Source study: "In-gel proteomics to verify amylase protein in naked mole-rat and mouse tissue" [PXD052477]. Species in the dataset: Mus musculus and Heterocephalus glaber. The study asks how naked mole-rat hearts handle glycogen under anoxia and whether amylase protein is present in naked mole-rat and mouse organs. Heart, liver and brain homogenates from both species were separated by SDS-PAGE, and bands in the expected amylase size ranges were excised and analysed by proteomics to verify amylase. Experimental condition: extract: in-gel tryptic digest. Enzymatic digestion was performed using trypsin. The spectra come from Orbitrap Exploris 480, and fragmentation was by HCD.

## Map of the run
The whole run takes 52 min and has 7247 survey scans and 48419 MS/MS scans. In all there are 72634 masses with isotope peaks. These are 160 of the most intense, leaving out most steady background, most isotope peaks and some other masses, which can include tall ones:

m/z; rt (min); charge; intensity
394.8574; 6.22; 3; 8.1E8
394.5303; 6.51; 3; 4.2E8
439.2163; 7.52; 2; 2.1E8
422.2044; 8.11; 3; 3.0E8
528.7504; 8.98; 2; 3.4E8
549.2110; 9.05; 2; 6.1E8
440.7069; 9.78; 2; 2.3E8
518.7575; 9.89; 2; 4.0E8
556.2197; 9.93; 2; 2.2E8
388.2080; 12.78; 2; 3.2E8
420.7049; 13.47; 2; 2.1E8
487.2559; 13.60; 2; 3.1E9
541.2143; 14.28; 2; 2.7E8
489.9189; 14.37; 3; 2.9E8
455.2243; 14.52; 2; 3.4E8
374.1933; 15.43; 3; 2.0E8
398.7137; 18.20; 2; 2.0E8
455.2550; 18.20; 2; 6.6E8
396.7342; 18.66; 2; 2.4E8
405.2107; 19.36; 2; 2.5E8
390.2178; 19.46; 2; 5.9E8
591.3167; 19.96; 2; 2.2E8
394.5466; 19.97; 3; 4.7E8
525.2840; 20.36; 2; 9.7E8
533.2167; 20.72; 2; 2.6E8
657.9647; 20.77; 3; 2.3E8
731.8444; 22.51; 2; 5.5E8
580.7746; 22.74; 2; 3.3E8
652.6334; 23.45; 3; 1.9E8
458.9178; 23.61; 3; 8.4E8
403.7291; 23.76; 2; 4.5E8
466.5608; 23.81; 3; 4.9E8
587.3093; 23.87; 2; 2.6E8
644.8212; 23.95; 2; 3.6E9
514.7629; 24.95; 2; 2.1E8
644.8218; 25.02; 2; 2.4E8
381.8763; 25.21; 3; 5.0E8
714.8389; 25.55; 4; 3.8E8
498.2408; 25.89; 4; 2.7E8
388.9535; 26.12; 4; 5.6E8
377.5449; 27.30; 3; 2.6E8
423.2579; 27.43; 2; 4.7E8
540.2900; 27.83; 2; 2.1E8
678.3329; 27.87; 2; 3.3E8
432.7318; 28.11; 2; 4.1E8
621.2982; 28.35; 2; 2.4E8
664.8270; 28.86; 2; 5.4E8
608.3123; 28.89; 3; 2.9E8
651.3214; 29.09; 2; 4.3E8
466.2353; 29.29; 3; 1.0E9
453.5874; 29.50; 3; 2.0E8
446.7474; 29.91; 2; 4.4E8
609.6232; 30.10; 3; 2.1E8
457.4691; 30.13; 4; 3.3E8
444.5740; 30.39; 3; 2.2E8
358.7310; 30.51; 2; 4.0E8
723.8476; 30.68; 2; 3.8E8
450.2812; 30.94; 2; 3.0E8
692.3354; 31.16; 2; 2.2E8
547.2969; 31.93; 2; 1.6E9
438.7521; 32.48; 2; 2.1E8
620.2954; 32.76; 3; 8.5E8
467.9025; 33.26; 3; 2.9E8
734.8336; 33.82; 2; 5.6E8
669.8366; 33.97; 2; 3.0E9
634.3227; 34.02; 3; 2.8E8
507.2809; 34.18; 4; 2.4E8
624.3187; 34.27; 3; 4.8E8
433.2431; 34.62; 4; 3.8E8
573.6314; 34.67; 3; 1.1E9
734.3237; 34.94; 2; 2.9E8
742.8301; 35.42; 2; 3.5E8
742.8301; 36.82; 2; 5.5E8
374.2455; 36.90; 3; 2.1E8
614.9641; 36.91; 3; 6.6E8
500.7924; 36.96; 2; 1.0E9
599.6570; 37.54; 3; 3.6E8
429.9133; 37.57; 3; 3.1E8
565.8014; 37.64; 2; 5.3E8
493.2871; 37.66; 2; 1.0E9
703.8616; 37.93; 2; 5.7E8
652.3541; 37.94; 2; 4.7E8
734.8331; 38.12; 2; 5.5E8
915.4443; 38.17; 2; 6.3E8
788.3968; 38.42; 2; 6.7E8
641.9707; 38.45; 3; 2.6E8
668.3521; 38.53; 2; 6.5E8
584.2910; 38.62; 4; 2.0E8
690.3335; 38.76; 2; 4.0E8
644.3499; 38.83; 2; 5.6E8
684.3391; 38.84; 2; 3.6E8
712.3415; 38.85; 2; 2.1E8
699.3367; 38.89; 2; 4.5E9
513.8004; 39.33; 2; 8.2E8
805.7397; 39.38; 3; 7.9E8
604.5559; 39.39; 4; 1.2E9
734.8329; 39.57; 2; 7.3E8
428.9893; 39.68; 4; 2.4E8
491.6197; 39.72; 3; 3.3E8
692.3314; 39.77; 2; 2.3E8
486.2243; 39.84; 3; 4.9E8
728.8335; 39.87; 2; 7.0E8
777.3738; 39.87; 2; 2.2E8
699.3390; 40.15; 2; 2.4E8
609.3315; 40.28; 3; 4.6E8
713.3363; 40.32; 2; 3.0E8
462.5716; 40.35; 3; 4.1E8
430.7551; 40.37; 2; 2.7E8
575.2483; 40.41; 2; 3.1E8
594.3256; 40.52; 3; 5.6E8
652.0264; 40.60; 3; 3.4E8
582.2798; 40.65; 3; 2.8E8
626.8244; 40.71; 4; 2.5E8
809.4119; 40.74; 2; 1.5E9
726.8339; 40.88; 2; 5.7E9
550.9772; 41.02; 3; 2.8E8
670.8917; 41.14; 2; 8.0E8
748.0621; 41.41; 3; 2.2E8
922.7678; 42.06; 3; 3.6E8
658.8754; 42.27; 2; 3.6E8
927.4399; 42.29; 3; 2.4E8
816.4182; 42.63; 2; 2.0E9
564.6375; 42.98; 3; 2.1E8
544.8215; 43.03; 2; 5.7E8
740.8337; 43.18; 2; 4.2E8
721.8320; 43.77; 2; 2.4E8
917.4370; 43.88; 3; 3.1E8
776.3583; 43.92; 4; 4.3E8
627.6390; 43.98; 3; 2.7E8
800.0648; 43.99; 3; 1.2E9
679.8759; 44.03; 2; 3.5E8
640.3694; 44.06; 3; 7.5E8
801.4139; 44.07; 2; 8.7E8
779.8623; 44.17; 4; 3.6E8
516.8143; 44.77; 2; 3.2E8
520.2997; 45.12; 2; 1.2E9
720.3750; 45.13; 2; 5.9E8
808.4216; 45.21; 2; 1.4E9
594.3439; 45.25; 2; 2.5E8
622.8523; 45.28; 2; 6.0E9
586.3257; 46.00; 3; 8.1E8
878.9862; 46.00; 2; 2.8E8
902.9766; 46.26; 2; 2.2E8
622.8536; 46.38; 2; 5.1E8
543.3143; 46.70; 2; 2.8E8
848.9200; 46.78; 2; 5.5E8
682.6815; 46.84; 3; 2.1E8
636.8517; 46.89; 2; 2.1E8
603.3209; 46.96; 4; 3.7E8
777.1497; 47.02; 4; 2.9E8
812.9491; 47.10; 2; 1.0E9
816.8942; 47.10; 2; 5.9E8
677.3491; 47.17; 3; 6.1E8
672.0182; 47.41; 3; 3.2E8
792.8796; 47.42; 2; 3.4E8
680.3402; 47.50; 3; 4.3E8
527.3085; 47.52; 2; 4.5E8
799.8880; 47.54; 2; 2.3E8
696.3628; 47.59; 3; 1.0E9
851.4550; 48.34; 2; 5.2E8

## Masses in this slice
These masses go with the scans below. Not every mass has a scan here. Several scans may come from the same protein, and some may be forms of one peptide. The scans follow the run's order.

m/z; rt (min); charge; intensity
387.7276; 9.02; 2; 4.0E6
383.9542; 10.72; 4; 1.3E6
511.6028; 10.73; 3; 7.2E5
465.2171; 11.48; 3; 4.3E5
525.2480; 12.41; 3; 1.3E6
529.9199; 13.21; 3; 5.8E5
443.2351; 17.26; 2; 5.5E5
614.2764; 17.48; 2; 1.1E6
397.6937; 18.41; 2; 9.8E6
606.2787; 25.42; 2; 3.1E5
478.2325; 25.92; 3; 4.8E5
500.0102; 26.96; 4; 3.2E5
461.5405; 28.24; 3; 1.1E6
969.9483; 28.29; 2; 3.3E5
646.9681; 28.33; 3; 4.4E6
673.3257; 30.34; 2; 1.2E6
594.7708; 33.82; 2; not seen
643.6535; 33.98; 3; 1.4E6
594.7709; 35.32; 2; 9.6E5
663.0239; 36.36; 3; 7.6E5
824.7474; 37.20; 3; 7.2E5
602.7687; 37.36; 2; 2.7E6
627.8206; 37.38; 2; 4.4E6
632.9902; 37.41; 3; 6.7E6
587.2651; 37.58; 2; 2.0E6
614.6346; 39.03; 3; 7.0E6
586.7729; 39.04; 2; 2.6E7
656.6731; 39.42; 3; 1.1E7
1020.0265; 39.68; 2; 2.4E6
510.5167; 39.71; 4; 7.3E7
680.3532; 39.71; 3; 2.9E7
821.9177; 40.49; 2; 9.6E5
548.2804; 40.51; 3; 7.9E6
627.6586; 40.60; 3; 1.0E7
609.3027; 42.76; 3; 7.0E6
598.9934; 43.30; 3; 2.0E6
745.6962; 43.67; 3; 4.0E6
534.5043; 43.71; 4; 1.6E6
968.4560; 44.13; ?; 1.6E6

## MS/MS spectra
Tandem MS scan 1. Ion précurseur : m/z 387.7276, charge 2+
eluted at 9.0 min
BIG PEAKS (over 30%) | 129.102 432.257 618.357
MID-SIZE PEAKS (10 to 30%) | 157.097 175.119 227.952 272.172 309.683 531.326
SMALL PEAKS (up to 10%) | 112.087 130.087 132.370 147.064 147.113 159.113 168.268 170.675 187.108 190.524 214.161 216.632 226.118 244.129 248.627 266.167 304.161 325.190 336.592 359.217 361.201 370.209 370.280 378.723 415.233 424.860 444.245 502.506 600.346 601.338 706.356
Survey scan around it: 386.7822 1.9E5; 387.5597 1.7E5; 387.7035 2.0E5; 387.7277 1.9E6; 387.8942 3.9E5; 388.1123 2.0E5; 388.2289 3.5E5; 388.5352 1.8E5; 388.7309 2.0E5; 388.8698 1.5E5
Sequence: GVSVKER
How sure: 99%
Next best: none found
Fragment matches:
618.357 → y5
129.102 → a2
432.257 → y3
309.683 → y5^2
531.326 → y4
175.119 → y1
157.097 → b2
159.113 → internal VS-CO
304.161 → y2
244.129 → b3
359.217 → y6^2
226.118 → b3-H2O
266.167 → y4^2
187.108 → internal VS
415.233 → y3-NH3
378.723 → precursor-H2O^2
444.245 → internal SVKE
112.087 → imm(R-NH3)
325.190 → b4-H2O

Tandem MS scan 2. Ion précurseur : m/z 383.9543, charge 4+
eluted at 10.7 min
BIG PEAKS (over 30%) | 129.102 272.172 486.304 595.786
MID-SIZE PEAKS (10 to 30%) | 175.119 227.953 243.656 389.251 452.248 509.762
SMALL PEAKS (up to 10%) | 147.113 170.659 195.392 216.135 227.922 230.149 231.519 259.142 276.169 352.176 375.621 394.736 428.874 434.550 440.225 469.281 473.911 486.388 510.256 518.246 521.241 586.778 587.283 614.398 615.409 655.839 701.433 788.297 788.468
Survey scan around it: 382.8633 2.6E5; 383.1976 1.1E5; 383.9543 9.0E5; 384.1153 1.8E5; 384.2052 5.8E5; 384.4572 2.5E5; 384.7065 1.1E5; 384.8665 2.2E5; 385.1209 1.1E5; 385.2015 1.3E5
Sequence: LTKGDDDSSKPITR
How sure: 99%
Next best: none found
Fragment matches:
486.304 → y4
595.786 → y11^2
243.656 → y4^2
509.762 → y9^2
175.119 → y1
452.248 → y8^2
389.251 → y3
701.433 → y6
394.736 → y7^2
473.911 → y13^3
276.169 → y2
216.135 → internal SK
587.283 → y11-H2O^2+i
586.778 → y11-H2O^2
440.225 → y12^3
788.468 → y7
230.149 → internal TK
614.398 → y5
259.142 → y2-NH3
469.281 → y4-NH3

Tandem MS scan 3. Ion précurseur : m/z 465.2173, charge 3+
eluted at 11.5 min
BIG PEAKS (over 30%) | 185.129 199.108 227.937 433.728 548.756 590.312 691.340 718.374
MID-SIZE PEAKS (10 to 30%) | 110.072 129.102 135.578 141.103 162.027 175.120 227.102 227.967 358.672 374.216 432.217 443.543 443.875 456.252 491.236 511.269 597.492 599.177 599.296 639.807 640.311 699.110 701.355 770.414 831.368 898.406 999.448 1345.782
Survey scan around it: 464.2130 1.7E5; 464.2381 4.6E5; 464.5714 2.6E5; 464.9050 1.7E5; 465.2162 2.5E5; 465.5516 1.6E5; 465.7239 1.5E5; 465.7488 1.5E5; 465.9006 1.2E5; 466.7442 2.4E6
Sequence: PEAPTEEEHAQR
How sure: 99%
Next best: none found
Fragment matches:
548.756 → y9^2
199.108 → a2
227.102 → b2
999.448 → y8
175.120 → y1
640.311 → y5
898.406 → y7
374.216 → y3
110.072 → imm(H)
511.269 → y4

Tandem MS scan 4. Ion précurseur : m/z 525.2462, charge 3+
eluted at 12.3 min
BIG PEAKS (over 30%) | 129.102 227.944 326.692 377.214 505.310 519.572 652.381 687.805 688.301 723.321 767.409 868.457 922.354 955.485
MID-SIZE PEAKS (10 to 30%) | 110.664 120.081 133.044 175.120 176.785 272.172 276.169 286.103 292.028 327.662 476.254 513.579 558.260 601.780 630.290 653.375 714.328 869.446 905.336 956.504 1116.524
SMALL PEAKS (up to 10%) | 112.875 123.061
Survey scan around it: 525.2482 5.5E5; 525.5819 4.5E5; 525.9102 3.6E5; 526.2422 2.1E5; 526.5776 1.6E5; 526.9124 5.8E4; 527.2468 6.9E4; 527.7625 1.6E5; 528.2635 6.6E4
Sequence: KADGSC(cam)STDFKTTR
How sure: 99%
Next best: none found
Fragment matches:
377.214 → y3
505.310 → y4
652.381 → y5
868.457 → y7
326.692 → y5^2
767.409 → y6
955.485 → y8
519.572 → precursor-NH3^3
922.354 → b9
723.321 → y13^2
688.301 → y12^2+i
687.805 → y12^2
714.328 → y13-H2O^2
120.081 → imm(F)
276.169 → y2
630.290 → y11^2
558.260 → y9^2
133.044 → imm(C(cam))
905.336 → b9-NH3
175.120 → y1
601.780 → y10^2

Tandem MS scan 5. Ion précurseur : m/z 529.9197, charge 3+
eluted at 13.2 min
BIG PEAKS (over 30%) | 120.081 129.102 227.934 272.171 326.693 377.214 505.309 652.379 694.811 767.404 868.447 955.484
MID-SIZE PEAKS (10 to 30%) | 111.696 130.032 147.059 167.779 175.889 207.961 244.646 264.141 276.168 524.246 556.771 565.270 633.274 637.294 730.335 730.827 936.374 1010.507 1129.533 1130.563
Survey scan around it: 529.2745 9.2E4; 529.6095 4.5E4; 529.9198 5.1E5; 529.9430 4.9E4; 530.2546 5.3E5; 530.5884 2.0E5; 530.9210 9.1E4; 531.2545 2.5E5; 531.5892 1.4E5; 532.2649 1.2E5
Against scan 4, the neutral mass is about 14.02 Da heavier. Shared peaks include that scan's y2, y3, y4, y5, y5^2, y6, y7 and y8. Shifted by that mass, divided by the ion's charge: scan 4's b9 to 936.374, y9^2 to 565.270, y11^2 to 637.294, y12^2 to 694.811, y13^2 to 730.335.
Sequence: KADGSC(pam)STDFKTTR
How sure: 90%
Next best: none found
Fragment matches:
377.214 → y3
652.379 → y5
955.484 → y8
120.081 → imm(F)
505.309 → y4
767.404 → y6
868.447 → y7
326.693 → y5^2
694.811 → y12^2
936.374 → b9
1129.533 → y9
524.246 → precursor-NH3^3
637.294 → y11^2
730.335 → y13^2
565.270 → y9^2
244.646 → y4-NH3^2
276.168 → y2
633.274 → b6

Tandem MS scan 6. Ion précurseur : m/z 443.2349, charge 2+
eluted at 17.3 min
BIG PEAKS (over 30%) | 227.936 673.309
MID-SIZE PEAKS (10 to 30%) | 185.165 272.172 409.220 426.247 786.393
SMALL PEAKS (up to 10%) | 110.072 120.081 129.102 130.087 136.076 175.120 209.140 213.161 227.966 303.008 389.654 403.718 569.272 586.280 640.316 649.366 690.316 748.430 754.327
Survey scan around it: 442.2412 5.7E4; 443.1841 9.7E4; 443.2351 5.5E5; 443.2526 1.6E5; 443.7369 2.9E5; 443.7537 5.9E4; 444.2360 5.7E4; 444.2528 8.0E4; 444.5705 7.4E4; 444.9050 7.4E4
Sequence: VISC(cam)PGPR
How sure: 99%
Next best: none found
Fragment matches:
673.309 → y6
185.165 → a2
272.172 → y2
426.247 → y4
409.220 → y4-NH3
786.393 → y7
175.120 → y1
213.161 → b2
586.280 → y5

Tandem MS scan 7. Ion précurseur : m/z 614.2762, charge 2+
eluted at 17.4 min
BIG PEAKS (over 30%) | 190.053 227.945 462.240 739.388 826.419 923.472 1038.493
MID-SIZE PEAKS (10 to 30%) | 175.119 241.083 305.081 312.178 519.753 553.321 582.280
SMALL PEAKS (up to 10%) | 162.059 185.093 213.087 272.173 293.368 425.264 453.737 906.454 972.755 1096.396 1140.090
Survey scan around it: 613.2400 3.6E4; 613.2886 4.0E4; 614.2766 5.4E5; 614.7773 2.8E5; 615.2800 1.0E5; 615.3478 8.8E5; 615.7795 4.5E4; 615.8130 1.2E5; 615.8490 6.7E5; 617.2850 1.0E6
Sequence: (ac)-M(ox)DPSGEQLHR
How sure: 99%
Next best: none found
Fragment matches:
923.472 → y8
462.240 → y8^2
190.053 → b1
826.419 → y7
739.388 → y6
1038.493 → y9
312.178 → y2
553.321 → y4
305.081 → b2
175.119 → y1
519.753 → y9^2
241.083 → b2-CH4SO
582.280 → precursor-CH4SO^2
425.264 → y3
185.093 → internal PS
213.087 → internal DP
162.059 → a1

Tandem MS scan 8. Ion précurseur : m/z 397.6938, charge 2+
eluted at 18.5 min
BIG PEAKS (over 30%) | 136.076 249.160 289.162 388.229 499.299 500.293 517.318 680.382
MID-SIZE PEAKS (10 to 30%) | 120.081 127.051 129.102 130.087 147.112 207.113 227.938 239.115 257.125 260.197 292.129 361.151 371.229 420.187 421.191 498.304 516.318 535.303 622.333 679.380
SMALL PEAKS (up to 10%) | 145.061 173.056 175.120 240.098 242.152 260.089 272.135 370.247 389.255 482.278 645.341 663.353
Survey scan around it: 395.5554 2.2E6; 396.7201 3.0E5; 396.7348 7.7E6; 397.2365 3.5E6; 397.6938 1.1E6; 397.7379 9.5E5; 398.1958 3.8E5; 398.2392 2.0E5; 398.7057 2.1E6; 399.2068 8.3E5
Sequence: GDSFVGGR
How sure: 99%
Next best: none found
Fragment matches:
388.229 → y4
289.162 → y3
622.333 → y6
535.303 → y5
120.081 → imm(F)
175.120 → y1
173.056 → b2
145.061 → a2
260.089 → b3
272.135 → y3-NH3

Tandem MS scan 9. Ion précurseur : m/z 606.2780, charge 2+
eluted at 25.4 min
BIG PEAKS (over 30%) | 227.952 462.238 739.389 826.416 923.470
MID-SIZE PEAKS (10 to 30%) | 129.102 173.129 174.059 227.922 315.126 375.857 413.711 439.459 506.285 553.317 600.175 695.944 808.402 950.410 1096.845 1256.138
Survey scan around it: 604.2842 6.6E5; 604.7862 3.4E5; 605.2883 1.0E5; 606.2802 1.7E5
Relative to scan 7, the neutral mass is about 16.00 Da lighter. The peaks in common include scan 7's y4, y6, y7, y8 and y8^2. Moved by the same mass: scan 7's b1 to 174.059.
Sequence: (ac)-MDPSGEQLHR
How sure: 99%
Next best: none found
Fragment matches:
462.238 → y8^2
826.416 → y7
923.470 → y8
739.389 → y6
174.059 → b1
413.711 → y7^2
808.402 → y7-H2O
553.317 → y4

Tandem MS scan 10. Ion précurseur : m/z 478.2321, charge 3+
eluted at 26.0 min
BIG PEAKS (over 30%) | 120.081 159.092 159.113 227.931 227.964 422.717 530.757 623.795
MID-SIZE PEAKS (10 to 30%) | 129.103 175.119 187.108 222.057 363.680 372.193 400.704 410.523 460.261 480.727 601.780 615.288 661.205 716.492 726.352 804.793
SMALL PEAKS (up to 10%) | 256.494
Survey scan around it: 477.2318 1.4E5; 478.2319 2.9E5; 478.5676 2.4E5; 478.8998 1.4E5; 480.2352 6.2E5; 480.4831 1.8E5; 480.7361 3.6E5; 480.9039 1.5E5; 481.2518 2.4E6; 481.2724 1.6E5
Sequence: SVWTDTPADRER
How sure: 99%
Next best: none found
Fragment matches:
159.113 → a2
422.717 → y7^2
623.795 → y10^2
530.757 → y9^2
159.092 → imm(W)
726.352 → y6-NH3
187.108 → b2
363.680 → y6-NH3^2
175.119 → y1
460.261 → y3
615.288 → y10-NH3^2
372.193 → y6^2

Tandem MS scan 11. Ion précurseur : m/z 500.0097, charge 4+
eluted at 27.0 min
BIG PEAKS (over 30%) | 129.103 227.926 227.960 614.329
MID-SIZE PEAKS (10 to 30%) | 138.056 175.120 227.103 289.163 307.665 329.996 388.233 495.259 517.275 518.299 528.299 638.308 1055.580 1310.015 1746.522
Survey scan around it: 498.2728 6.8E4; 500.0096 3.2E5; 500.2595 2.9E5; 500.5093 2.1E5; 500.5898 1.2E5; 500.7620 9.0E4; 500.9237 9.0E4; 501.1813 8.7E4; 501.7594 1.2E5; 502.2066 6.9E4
Sequence: unassigned

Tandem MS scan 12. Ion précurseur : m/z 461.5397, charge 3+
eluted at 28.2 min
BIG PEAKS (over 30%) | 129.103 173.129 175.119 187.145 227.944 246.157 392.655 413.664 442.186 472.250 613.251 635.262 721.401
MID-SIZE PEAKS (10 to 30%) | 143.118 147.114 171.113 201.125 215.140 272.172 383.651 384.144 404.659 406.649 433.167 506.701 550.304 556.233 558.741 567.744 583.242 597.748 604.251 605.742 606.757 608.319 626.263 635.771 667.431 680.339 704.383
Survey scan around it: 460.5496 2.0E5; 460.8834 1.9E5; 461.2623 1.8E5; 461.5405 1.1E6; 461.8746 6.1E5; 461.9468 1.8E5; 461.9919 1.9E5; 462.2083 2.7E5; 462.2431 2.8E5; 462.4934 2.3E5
Sequence: LGTVADC(cam)GVPEAR with a calcium ion in place of two protons (+37.947 Da); the site is not settled
How sure: 90%
Next best: none found
Fragment matches:
472.250 → y4
246.157 → y2
635.262 → y12^2
175.119 → y1
626.263 → y12-H2O^2
556.233 → y10^2
143.118 → a2
506.701 → y9^2
606.757 → y11^2
171.113 → b2
597.748 → y11-H2O^2

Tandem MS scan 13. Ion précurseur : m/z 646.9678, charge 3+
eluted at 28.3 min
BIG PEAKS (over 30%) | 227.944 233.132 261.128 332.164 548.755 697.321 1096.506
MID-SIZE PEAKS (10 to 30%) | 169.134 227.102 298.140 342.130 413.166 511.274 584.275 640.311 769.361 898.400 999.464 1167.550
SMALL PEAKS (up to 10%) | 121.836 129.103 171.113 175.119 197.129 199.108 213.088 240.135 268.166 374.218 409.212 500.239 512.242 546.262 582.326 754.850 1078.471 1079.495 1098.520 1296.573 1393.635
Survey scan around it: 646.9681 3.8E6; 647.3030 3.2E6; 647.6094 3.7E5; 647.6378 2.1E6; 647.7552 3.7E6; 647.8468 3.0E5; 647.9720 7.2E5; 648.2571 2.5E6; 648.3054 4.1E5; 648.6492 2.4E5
Relative to scan 3, this peptide measures about 545.25 Da heavier. The peaks in common include that scan's y1, y3, y4, y5, y7, y8 and y9^2.
Sequence: M(ox)LAVDPEAPTEEEHAQR
How sure: 99%
Next best: none found
Fragment matches:
1096.506 → y9
233.132 → a2
261.128 → b2
697.321 → y12^2
332.164 → b3
548.755 → y9^2
584.275 → y10^2
1167.550 → y10
227.102 → internal PE
298.140 → internal PEA
342.130 → internal DPE
999.464 → y8
413.166 → internal DPEA
640.311 → y5
511.274 → y4
769.361 → y6
898.400 → y7
199.108 → internal PT
546.262 → b5
268.166 → b3-CH4SO
1393.635 → y12
374.218 → y3
175.119 → y1
213.088 → internal DP
197.129 → b2-CH4SO
1296.573 → y11
171.113 → internal AV

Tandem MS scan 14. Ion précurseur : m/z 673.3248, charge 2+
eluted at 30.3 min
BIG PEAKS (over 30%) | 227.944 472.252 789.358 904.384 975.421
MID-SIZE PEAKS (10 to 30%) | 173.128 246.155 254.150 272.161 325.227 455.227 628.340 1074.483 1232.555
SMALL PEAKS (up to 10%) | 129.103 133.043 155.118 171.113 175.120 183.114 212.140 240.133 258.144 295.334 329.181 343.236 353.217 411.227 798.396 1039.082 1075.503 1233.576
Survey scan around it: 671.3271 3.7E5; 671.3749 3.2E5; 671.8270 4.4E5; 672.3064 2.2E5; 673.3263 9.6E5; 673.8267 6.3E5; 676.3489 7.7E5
Sequence: not identified

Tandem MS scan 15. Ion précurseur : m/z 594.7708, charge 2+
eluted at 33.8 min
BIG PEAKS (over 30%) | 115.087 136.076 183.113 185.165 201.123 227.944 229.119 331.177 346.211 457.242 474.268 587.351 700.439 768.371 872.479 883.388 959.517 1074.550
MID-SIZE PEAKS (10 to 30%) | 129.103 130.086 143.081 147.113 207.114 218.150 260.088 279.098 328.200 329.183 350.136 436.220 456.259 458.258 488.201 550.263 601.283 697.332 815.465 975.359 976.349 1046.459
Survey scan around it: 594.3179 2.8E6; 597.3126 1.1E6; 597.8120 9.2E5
Sequence: AAYDAFNSW(ox)K
How sure: 75%
Next best: none found
Fragment matches:
136.076 → imm(Y)
883.388 → y7
768.371 → y6
115.087 → a2
331.177 → y2-H2O
129.103 → y1-H2O
147.113 → y1
1046.459 → y8
550.263 → y4
436.220 → y3
697.332 → y5
143.081 → b2
130.086 → y1-NH3
350.136 → internal AYD

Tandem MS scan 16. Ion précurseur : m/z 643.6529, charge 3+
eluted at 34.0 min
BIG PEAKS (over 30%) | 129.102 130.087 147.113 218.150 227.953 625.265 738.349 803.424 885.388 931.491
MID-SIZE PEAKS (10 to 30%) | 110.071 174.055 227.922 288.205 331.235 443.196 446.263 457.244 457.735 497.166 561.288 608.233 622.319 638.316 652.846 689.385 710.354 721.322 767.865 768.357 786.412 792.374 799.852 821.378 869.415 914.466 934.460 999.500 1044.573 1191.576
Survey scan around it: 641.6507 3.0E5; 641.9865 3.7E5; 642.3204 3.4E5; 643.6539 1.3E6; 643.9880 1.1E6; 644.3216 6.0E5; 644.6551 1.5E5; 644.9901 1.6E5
Sequence: KW(diox)YDLM(ox)IQNKDDLAK
How sure: 85%
Next best: none found
Fragment matches:
129.102 → y1-H2O
738.349 → b5
147.113 → y1
803.424 → y7
885.388 → b6
130.087 → y1-NH3
931.491 → y8
218.150 → y2
625.265 → b4
622.319 → precursor-CH4SO^3
561.288 → y5
457.735 → y8-NH3^2
914.466 → y8-NH3
331.235 → y3
689.385 → y6
446.263 → y4
1044.573 → y9
497.166 → internal W(diox)YD
710.354 → y12^2
652.846 → y11^2
443.196 → b6^2
721.322 → b5-NH3
608.233 → b4-NH3
457.244 → y8-H2O^2
786.412 → y7-NH3

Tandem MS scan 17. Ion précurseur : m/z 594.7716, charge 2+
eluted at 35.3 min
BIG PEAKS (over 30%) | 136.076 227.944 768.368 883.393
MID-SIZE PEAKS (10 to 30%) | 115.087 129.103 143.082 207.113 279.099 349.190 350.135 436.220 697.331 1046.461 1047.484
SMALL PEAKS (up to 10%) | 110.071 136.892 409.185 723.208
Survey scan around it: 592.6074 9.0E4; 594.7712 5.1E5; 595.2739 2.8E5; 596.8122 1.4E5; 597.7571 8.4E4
Sequence: AAYDAFNSW(ox)K
How sure: 75%
Next best: none found
Fragment matches:
136.076 → imm(Y)
883.393 → y7
768.368 → y6
697.331 → y5
115.087 → a2
1046.461 → y8
436.220 → y3
279.099 → internal YD
143.082 → b2
349.190 → y2
350.135 → internal AYD
129.103 → y1-H2O

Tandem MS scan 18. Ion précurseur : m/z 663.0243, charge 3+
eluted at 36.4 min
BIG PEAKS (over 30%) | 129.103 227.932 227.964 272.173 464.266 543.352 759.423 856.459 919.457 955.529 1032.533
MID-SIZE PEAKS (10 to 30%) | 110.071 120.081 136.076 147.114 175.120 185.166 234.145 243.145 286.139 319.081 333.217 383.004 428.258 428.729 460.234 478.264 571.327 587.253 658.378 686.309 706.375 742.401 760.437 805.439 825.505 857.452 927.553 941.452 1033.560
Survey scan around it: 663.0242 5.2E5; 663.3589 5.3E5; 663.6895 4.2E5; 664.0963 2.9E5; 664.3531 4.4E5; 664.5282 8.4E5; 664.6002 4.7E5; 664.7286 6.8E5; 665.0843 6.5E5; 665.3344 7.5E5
Sequence: NKAKEVGEVLC(cam)TDPLVSK
How sure: 99%
Next best: none found
Fragment matches:
919.457 → y8
543.352 → y5
759.423 → y7
955.529 → b9
856.459 → b8
129.103 → y1-H2O
1032.533 → y9
478.264 → b9^2
234.145 → y2
428.729 → b8^2
333.217 → y3
658.378 → y6
460.234 → y8^2
243.145 → b2
147.114 → y1
571.327 → b5
286.139 → internal EVG
742.401 → y7-NH3

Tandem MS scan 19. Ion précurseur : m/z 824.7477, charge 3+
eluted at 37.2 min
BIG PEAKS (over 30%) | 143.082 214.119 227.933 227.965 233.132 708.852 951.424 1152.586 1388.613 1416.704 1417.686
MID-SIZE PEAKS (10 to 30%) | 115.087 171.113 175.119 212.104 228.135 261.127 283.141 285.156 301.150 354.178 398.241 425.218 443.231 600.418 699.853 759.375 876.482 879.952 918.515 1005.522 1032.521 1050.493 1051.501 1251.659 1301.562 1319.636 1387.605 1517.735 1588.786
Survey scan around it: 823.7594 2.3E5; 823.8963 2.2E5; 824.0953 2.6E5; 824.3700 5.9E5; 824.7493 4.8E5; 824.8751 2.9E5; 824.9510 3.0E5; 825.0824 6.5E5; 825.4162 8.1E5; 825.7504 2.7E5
Sequence: no confident match

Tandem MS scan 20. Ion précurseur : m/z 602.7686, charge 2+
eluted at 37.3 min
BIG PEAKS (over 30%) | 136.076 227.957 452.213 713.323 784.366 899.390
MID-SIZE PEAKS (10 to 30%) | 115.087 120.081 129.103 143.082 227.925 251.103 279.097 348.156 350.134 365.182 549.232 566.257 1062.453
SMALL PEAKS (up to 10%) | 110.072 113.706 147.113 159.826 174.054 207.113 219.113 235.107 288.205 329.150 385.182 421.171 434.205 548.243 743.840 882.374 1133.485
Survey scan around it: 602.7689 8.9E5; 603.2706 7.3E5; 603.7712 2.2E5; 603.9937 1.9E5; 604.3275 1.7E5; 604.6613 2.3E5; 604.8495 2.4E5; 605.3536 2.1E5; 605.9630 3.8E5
Sequence: AAYDAFNSW(diox)K
How sure: 90%
Next best: none found
Fragment matches:
136.076 → imm(Y)
899.390 → y7
784.366 → y6
713.323 → y5
452.213 → y3
115.087 → a2
1062.453 → y8
566.257 → y4
279.097 → internal YD
143.082 → b2
350.134 → internal AYD
120.081 → imm(F)
549.232 → y4-NH3
348.156 → y2-NH3
129.103 → y1-H2O
365.182 → y2
251.103 → internal YD-CO
207.113 → internal AY-CO
421.171 → b4
1133.485 → y9
219.113 → internal AF
882.374 → y7-NH3
235.107 → internal AY
147.113 → y1
434.205 → y3-H2O
548.243 → y4-H2O

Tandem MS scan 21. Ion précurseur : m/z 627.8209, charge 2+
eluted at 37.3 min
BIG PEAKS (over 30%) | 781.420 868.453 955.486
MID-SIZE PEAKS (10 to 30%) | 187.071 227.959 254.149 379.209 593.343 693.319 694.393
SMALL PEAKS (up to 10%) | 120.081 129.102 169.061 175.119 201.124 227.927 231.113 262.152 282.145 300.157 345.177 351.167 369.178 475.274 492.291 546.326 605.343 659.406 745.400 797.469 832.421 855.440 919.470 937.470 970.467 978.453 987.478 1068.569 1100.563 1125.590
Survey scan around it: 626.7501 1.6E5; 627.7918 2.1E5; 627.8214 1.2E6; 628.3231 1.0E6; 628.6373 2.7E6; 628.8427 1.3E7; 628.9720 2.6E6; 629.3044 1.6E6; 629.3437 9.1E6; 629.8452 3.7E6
Sequence: EGISSSTTLGFR
How sure: 99%
Next best: none found
Fragment matches:
955.486 → y9
868.453 → y8
781.420 → y7
187.071 → b2
694.393 → y6
593.343 → y5
379.209 → y3
175.119 → y1
369.178 → b4-H2O
300.157 → b3
492.291 → y4
282.145 → b3-H2O
169.061 → b2-H2O
937.470 → y9-H2O
120.081 → imm(F)
345.177 → internal GISS
201.124 → internal IS
1068.569 → y10
1125.590 → y11

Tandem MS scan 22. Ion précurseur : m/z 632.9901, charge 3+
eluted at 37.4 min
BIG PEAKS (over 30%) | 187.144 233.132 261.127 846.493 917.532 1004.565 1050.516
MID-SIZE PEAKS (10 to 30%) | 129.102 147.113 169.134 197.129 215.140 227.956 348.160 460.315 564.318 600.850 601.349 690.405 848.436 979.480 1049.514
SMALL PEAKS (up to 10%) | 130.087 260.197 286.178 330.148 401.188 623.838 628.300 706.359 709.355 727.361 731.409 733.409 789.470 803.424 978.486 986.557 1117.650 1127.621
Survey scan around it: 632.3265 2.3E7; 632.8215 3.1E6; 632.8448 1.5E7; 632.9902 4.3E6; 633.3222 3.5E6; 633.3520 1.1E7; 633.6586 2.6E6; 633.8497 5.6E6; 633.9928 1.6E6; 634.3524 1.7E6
Against scan 16, this peptide measures about 31.99 Da lighter. Shared peaks include scan 16's y1 and y7. Moved by the same mass: scan 16's b5 to 706.359.
Sequence: KWYDLM(ox)IQNKDDLAK
How sure: 60%
Next best: none found
Fragment matches:
129.102 → y1-H2O
147.113 → y1
803.424 → y7
130.087 → y1-NH3
706.359 → b5
Another precursor seems to contribute: M(ox)LSAGVTETVLK (2+, m/z 632.85): y2 260.197, b2 261.127, b3 348.160, y4 460.315, y6 690.405, y7 789.470, y8 846.493, y9 917.532, y10 1004.565, y11 1117.650

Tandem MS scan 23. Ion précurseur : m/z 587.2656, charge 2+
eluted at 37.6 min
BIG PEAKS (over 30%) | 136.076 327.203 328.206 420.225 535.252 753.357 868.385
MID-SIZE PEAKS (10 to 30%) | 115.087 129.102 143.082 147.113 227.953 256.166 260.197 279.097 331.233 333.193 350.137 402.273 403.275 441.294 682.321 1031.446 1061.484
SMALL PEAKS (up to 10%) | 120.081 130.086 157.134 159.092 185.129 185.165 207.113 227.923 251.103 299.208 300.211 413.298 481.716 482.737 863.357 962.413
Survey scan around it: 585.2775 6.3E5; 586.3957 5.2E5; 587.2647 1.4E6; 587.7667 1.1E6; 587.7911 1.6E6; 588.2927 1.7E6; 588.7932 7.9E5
Against scan 20, this peptide measures about 31.01 Da lighter. Recurring here: scan 20's b2 and y1. Shifted by that mass: scan 20's y4 to 535.252, y5 to 682.321, y6 to 753.357, y7 to 868.385, y8 to 1031.446.
Sequence: AAYDAFN(deam)SWK
How sure: 99%
Next best: none found
Fragment matches:
136.076 → imm(Y)
868.385 → y7
535.252 → y4
753.357 → y6
420.225 → y3
682.321 → y5
1031.446 → y8
115.087 → a2
279.097 → internal YD
333.193 → y2
143.082 → b2
350.137 → internal AYD
147.113 → y1
129.102 → y1-H2O
251.103 → internal YD-CO
159.092 → imm(W)
120.081 → imm(F)
130.086 → y1-NH3

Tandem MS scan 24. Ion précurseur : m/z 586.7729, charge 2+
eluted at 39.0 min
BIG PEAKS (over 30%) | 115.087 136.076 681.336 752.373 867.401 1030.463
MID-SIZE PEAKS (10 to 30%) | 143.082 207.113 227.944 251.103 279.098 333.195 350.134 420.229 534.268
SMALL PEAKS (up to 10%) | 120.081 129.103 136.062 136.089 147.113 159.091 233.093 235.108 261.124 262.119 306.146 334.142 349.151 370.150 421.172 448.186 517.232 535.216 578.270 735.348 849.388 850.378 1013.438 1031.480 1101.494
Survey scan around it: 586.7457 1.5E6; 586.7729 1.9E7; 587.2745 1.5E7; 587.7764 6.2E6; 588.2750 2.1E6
Against scan 23, the neutral mass is about 0.99 Da lighter. Recurring here: scan 23's b2, y1, y2 and y3. Shifted by that mass: that scan's y4 to 534.268, y5 to 681.336, y6 to 752.373, y7 to 867.401, y8 to 1030.463.
Sequence: AAYDAFNSWK
How sure: 99%
Next best: none found
Fragment matches:
136.076 → imm(Y)
867.401 → y7
752.373 → y6
1030.463 → y8
115.087 → a2
681.336 → y5
534.268 → y4
279.098 → internal YD
143.082 → b2
420.229 → y3
333.195 → y2
350.134 → internal AYD
207.113 → internal AY-CO
251.103 → internal YD-CO
1101.494 → y9
147.113 → y1
849.388 → y7-H2O
159.091 → imm(W)
421.172 → b4
850.378 → y7-NH3
235.108 → internal AY
334.142 → internal DAF
120.081 → imm(F)
349.151 → internal FNS
129.103 → y1-H2O
306.146 → b3
1013.438 → y8-NH3
735.348 → y6-NH3
262.119 → internal FN
448.186 → internal DAFN

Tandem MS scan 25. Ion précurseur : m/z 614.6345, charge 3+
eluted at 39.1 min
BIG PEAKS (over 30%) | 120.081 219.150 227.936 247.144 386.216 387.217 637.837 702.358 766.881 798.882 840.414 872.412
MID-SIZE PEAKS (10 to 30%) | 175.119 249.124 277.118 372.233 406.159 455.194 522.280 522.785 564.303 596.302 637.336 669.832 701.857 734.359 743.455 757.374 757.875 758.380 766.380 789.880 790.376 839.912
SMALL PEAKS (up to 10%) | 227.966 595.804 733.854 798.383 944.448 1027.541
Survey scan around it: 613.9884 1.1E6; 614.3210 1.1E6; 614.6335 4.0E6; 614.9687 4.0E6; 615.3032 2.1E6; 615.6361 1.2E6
Sequence: VFEEFM(ox)QGDAEVLRR
How sure: 90%
Next best: none found
Fragment matches:
120.081 → imm(F)
219.150 → a2
247.144 → b2
766.380 → y13-CH4SO^2
175.119 → y1
701.857 → y12-CH4SO^2
372.233 → y6^2
790.376 → y13-NH3^2+i
522.785 → y9^2+i
743.455 → y6
789.880 → y13-NH3^2
522.280 → y9^2
406.159 → internal FEE
733.854 → y12^2
798.383 → y13^2
595.804 → y10^2

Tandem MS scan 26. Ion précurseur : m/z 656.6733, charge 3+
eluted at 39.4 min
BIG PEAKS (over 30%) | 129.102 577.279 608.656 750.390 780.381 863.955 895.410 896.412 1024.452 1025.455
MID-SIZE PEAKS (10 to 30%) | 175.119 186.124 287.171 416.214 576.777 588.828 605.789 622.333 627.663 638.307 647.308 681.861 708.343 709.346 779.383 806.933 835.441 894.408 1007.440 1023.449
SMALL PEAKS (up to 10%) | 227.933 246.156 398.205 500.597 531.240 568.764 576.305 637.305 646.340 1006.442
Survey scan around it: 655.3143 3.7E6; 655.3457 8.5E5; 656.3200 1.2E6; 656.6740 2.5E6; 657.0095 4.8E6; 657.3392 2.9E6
Sequence: SGPGGLHADLLRGDSFVGGR
How sure: 90%
Next best: none found
Fragment matches:
608.656 → y18^3
750.390 → y14^2
863.955 → y17^2
681.861 → y13^2
588.828 → y11^2
627.663 → y19^3
835.441 → y16^2
175.119 → y1
806.933 → y15^2
622.333 → y6
646.340 → y12^2
576.305 → y17^3

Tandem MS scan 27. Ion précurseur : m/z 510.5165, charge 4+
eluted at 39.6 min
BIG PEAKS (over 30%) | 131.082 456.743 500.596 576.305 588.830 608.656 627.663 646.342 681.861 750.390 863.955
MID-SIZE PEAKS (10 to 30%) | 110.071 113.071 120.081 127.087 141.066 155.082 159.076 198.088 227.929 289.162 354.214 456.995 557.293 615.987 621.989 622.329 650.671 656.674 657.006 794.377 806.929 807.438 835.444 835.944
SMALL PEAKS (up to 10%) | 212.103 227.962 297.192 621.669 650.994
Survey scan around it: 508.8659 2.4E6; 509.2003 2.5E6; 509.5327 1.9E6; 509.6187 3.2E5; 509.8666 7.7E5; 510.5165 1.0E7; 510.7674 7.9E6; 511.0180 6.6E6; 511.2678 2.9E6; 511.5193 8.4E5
Compared with scan 26, the neutral mass is about 71.04 Da heavier. Shared peaks include that scan's y13^2, y14^2, y15^2, y16^2, y17^2, y17^3, y18^3 and y19^3.
Sequence: ASGPGGLHADLLRGDSFVGGR
How sure: 99%
Next best: none found
Fragment matches:
608.656 → y18^3
750.390 → y14^2
681.861 → y13^2
627.663 → y19^3
863.955 → y17^2
576.305 → y17^3
588.830 → y11^2
131.082 → a2
646.342 → y12^2
500.596 → y14^3
456.743 → y18^4
456.995 → y18^4+i
657.006 → y20^3+i
622.329 → y6
159.076 → b2
835.944 → y16^2+i
127.087 → internal GP-CO
656.674 → y20^3
835.444 → y16^2
807.438 → y15^2+i
289.162 → y3
110.071 → imm(H)
120.081 → imm(F)
557.293 → y16^3
155.082 → internal GP
141.066 → b2-H2O
806.929 → y15^2
794.377 → y8
198.088 → b3-H2O
212.103 → internal GPG

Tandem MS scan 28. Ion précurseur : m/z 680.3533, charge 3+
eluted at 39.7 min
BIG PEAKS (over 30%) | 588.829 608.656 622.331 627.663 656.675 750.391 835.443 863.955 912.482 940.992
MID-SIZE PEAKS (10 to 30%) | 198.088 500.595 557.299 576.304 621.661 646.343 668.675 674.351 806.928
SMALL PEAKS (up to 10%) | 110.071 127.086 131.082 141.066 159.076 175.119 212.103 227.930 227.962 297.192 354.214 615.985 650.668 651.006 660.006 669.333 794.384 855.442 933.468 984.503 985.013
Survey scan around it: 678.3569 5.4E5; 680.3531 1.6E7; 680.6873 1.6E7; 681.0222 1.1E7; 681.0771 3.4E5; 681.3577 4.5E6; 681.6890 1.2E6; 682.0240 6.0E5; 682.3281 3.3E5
Same neutral mass as scan 27, in a different charge state and at about the same time. Recurring here: that scan's y12^2, y14^2, y15^2, y16^2, y17^2, y18^3, y19^3 and y20^3.
Sequence: ASGPGGLHADLLRGDSFVGGR
How sure: 99%
Next best: none found
Fragment matches:
608.656 → y18^3
627.663 → y19^3
750.391 → y14^2
863.955 → y17^2
588.829 → y11^2
656.675 → y20^3
835.443 → y16^2
940.992 → y19^2
912.482 → y18^2
622.331 → y6
806.928 → y15^2
646.343 → y12^2
674.351 → precursor-H2O^3
198.088 → b3-H2O
794.384 → y8
110.071 → imm(H)
212.103 → internal GPG
159.076 → b2
141.066 → b2-H2O
131.082 → a2
984.503 → y20^2
855.442 → y17-NH3^2
175.119 → y1

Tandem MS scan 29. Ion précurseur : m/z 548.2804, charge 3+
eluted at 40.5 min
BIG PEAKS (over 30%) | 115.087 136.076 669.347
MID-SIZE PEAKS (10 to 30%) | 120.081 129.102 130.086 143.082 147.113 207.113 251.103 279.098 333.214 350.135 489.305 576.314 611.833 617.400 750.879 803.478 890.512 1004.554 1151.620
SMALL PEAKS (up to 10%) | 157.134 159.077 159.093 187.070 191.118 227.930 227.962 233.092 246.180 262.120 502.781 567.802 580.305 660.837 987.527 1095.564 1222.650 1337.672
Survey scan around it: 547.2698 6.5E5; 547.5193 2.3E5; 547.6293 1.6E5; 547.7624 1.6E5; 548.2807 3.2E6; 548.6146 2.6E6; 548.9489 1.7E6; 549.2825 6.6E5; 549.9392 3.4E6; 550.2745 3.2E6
Compared with scan 24, the neutral mass is about 470.29 Da heavier. Shared peaks include that scan's b2 and y1. Shifted by that mass: that scan's y2 to 803.478 (y7 here), y3 to 890.512 (y8 here), y4 to 1004.554 (y9 here), y5 to 1151.620 (y10 here), y6 to 1222.650 (y11 here).
Sequence: AAYDAFNSWKGVSVK
How sure: 99%
Next best: none found
Fragment matches:
136.076 → imm(Y)
115.087 → a2
669.347 → y12^2
120.081 → imm(F)
279.098 → internal YD
1004.554 → y9
611.833 → y11^2
143.082 → b2
350.135 → internal AYD
890.512 → y8
489.305 → y5
147.113 → y1
129.102 → y1-H2O
617.400 → y6
576.314 → y10^2
803.478 → y7
333.214 → y3
750.879 → y13^2
130.086 → y1-NH3
1151.620 → y10
251.103 → internal YD-CO
502.781 → y9^2
987.527 → y9-NH3
246.180 → y2
187.070 → internal DA
159.077 → internal DA-CO
262.120 → internal FN
159.093 → imm(W)
1222.650 → y11
660.837 → y12-NH3^2
567.802 → y10-NH3^2

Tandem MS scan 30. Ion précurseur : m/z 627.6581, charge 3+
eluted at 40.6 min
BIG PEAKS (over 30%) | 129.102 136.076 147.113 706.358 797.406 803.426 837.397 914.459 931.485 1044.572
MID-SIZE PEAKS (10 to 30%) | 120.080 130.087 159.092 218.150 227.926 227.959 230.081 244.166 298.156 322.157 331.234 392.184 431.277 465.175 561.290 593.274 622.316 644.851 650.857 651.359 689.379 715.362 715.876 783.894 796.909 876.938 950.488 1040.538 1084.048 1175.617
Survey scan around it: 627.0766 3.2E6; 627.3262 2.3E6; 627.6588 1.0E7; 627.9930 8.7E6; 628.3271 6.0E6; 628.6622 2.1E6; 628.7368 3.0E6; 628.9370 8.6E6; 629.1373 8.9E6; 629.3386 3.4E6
Against scan 16, the neutral mass is about 47.98 Da lighter. Shared peaks include scan 16's y1, y2, y3, y5, y6, y7, y8 and y9. Moved by the same mass: scan 16's b6 to 837.397.
Sequence: KWYDLMIQNKDDLAK
How sure: 99%
Next best: none found
Fragment matches:
129.102 → y1-H2O
136.076 → imm(Y)
803.426 → y7
837.397 → b6
147.113 → y1
914.459 → y8-NH3
931.485 → y8
706.358 → b5
1044.572 → y9
130.087 → y1-NH3
783.894 → y13^2
298.156 → b2-NH3
159.092 → imm(W)
392.184 → internal YDL
561.290 → y5
218.150 → y2
689.379 → y6
465.175 → internal WYD
876.938 → y14^2
593.274 → b4
1175.617 → y10
331.234 → y3
950.488 → b7
644.851 → y11^2

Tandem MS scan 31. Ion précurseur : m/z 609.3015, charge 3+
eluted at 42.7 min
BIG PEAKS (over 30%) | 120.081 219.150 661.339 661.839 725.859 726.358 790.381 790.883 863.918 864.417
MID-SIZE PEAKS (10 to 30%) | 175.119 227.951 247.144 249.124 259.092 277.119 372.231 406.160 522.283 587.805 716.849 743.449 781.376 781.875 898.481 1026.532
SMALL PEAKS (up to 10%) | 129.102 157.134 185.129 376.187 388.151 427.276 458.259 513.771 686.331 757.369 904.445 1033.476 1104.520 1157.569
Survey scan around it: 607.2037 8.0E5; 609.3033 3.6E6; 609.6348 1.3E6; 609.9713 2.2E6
Relative to scan 25, this peptide measures about 16.00 Da lighter. The peaks in common include scan 25's b2, y1, y6, y6^2 and y9^2. Moved by the same mass, divided by the ion's charge: that scan's y10^2 to 587.805, y12^2 to 725.859, y13^2 to 790.381.
Sequence: VFEEFMQGDAEVLRR
How sure: 99%
Next best: none found
Fragment matches:
790.883 → y13^2+i
120.081 → imm(F)
790.381 → y13^2
219.150 → a2
864.417 → y14^2+i
661.839 → y11^2+i
726.358 → y12^2+i
661.339 → y11^2
725.859 → y12^2
863.918 → y14^2
372.231 → y6^2
247.144 → b2
781.875 → y13-NH3^2
587.805 → y10^2
175.119 → y1
781.376 → y13-H2O^2
277.119 → internal FE
743.449 → y6
522.283 → y9^2
406.160 → internal FEE
249.124 → internal FE-CO
898.481 → y8-NH3
259.092 → internal EE
716.849 → y12-H2O^2
1026.532 → y9-NH3
458.259 → y8^2
388.151 → internal FEE-H2O
513.771 → y9-NH3^2
1157.569 → y10-NH3
376.187 → b3
427.276 → y3-NH3

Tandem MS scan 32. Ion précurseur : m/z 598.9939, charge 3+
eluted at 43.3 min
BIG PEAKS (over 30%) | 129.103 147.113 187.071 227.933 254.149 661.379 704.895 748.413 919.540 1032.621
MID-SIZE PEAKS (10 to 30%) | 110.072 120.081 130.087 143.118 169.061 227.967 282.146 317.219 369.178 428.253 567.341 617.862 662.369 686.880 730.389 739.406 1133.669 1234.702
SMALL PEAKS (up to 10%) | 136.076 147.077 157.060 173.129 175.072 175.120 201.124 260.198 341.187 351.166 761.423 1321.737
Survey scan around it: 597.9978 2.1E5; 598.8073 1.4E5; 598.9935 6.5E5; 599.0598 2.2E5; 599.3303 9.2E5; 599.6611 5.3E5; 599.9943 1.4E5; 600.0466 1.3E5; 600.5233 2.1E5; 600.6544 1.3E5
Compared with scan 21, the neutral mass is about 540.33 Da heavier. Shared peaks include scan 21's b2. Moved by the same mass: that scan's y3 to 919.540 (y8 here), y4 to 1032.621 (y9 here), y5 to 1133.669 (y10 here), y7 to 1321.737 (y12 here).
Sequence: EGISSSTTLGFRIEGIK
How sure: 99%
Next best: none found
Fragment matches:
748.413 → y14^2
661.379 → y12^2
919.540 → y8
704.895 → y13^2
129.103 → y1-H2O
1032.621 → y9
187.071 → b2
147.113 → y1
617.862 → y11^2
120.081 → imm(F)
169.061 → b2-H2O
1133.669 → y10
317.219 → y3
567.341 → y10^2
130.087 → y1-NH3
369.178 → b4-H2O
282.146 → b3-H2O
739.406 → y14-H2O^2
428.253 → y4-H2O
175.072 → internal SS
201.124 → internal IS
173.129 → internal IS-CO
1321.737 → y12
260.198 → y2
147.077 → internal SS-CO
157.060 → internal SS-H2O

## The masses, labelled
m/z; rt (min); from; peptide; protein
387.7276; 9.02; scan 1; GVSVKER; Aldh5a1
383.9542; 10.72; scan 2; LTKGDDDSSKPITR; Gpalpp1
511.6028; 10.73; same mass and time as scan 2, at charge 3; LTKGDDDSSKPITR; Gpalpp1
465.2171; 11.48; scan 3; PEAPTEEEHAQR; Itpka
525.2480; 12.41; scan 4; KADGSC(cam)STDFKTTR; Itpka
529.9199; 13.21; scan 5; KADGSC(pam)STDFKTTR; Itpka
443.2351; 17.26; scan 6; VISC(cam)PGPR; Ppp1r3g
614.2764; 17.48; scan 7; (ac)-M(ox)DPSGEQLHR; Ppp1r3g
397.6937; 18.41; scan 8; GDSFVGGR; Aldh5a1
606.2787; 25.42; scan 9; (ac)-MDPSGEQLHR; Ppp1r3g
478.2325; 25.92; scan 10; SVWTDTPADRER; Gpalpp1
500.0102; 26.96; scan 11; unknown; -
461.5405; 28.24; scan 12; LGTVADC(cam)GVPEAR with a calcium ion in place of two protons (+37.947 Da) (unlocalised); Aldh5a1
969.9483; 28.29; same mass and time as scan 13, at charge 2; M(ox)LAVDPEAPTEEEHAQR; Itpka
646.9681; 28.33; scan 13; M(ox)LAVDPEAPTEEEHAQR; Itpka
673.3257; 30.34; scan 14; unknown; -
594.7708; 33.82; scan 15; AAYDAFNSW(ox)K (uncertain); Aldh5a1, if the peptide is right
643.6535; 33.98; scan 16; KW(diox)YDLM(ox)IQNKDDLAK; Aldh5a1
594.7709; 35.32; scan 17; AAYDAFNSW(ox)K (uncertain); Aldh5a1, if the peptide is right
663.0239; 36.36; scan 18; NKAKEVGEVLC(cam)TDPLVSK; Aldh5a1
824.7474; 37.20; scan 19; unknown; -
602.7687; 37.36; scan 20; AAYDAFNSW(diox)K; Aldh5a1
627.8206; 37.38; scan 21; EGISSSTTLGFR; Itpka
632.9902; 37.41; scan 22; KWYDLM(ox)IQNKDDLAK (uncertain); Aldh5a1, if the peptide is right
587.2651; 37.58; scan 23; AAYDAFN(deam)SWK; Aldh5a1
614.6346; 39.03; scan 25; VFEEFM(ox)QGDAEVLRR; Itpka
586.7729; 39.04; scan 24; AAYDAFNSWK; Aldh5a1
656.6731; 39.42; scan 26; SGPGGLHADLLRGDSFVGGR; Aldh5a1
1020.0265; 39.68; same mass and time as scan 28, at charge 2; ASGPGGLHADLLRGDSFVGGR; Aldh5a1
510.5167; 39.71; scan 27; ASGPGGLHADLLRGDSFVGGR; Aldh5a1
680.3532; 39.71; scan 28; ASGPGGLHADLLRGDSFVGGR; Aldh5a1
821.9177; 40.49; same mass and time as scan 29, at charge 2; AAYDAFNSWKGVSVK; Aldh5a1
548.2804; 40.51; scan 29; AAYDAFNSWKGVSVK; Aldh5a1
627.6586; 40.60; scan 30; KWYDLMIQNKDDLAK; Aldh5a1
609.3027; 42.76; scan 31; VFEEFMQGDAEVLRR; Itpka
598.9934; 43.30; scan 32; EGISSSTTLGFRIEGIK; Itpka
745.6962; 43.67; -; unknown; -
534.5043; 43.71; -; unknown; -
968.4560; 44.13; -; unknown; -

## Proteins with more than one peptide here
- Scans 1, 8, 12, 16, 18, 20, 23, 24, 26, 27, 28, 29 and 30: 9 peptides of Succinate-semialdehyde dehydrogenase, mitochondrial (Aldh5a1, Q8BWF0, Mus musculus). These scans cover residues 36-56, 75-87, 92-108, 114-128 and 250-267 of its 523 residues. Scans 15, 17 and 22 may belong here too.
- Scans 2 and 10: 2 peptides of GPALPP motifs-containing protein 1 (Gpalpp1, Q69ZC8, Mus musculus). These scans cover residues 181-194 and 227-238 of its 346 residues.
- Scans 3, 4, 5, 13, 21, 25, 31 and 32: 6 peptides of Inositol-trisphosphate 3-kinase A (Itpka, Q8R071, Mus musculus). These scans cover residues 290-306, 318-348 and 356-370 of its 459 residues.
- Scans 6, 7 and 9: 2 peptides of Protein phosphatase 1 regulatory subunit 3G (Ppp1r3g, Q9CW07, Mus musculus). These scans cover residues 1-10 and 229-236 of its 347 residues.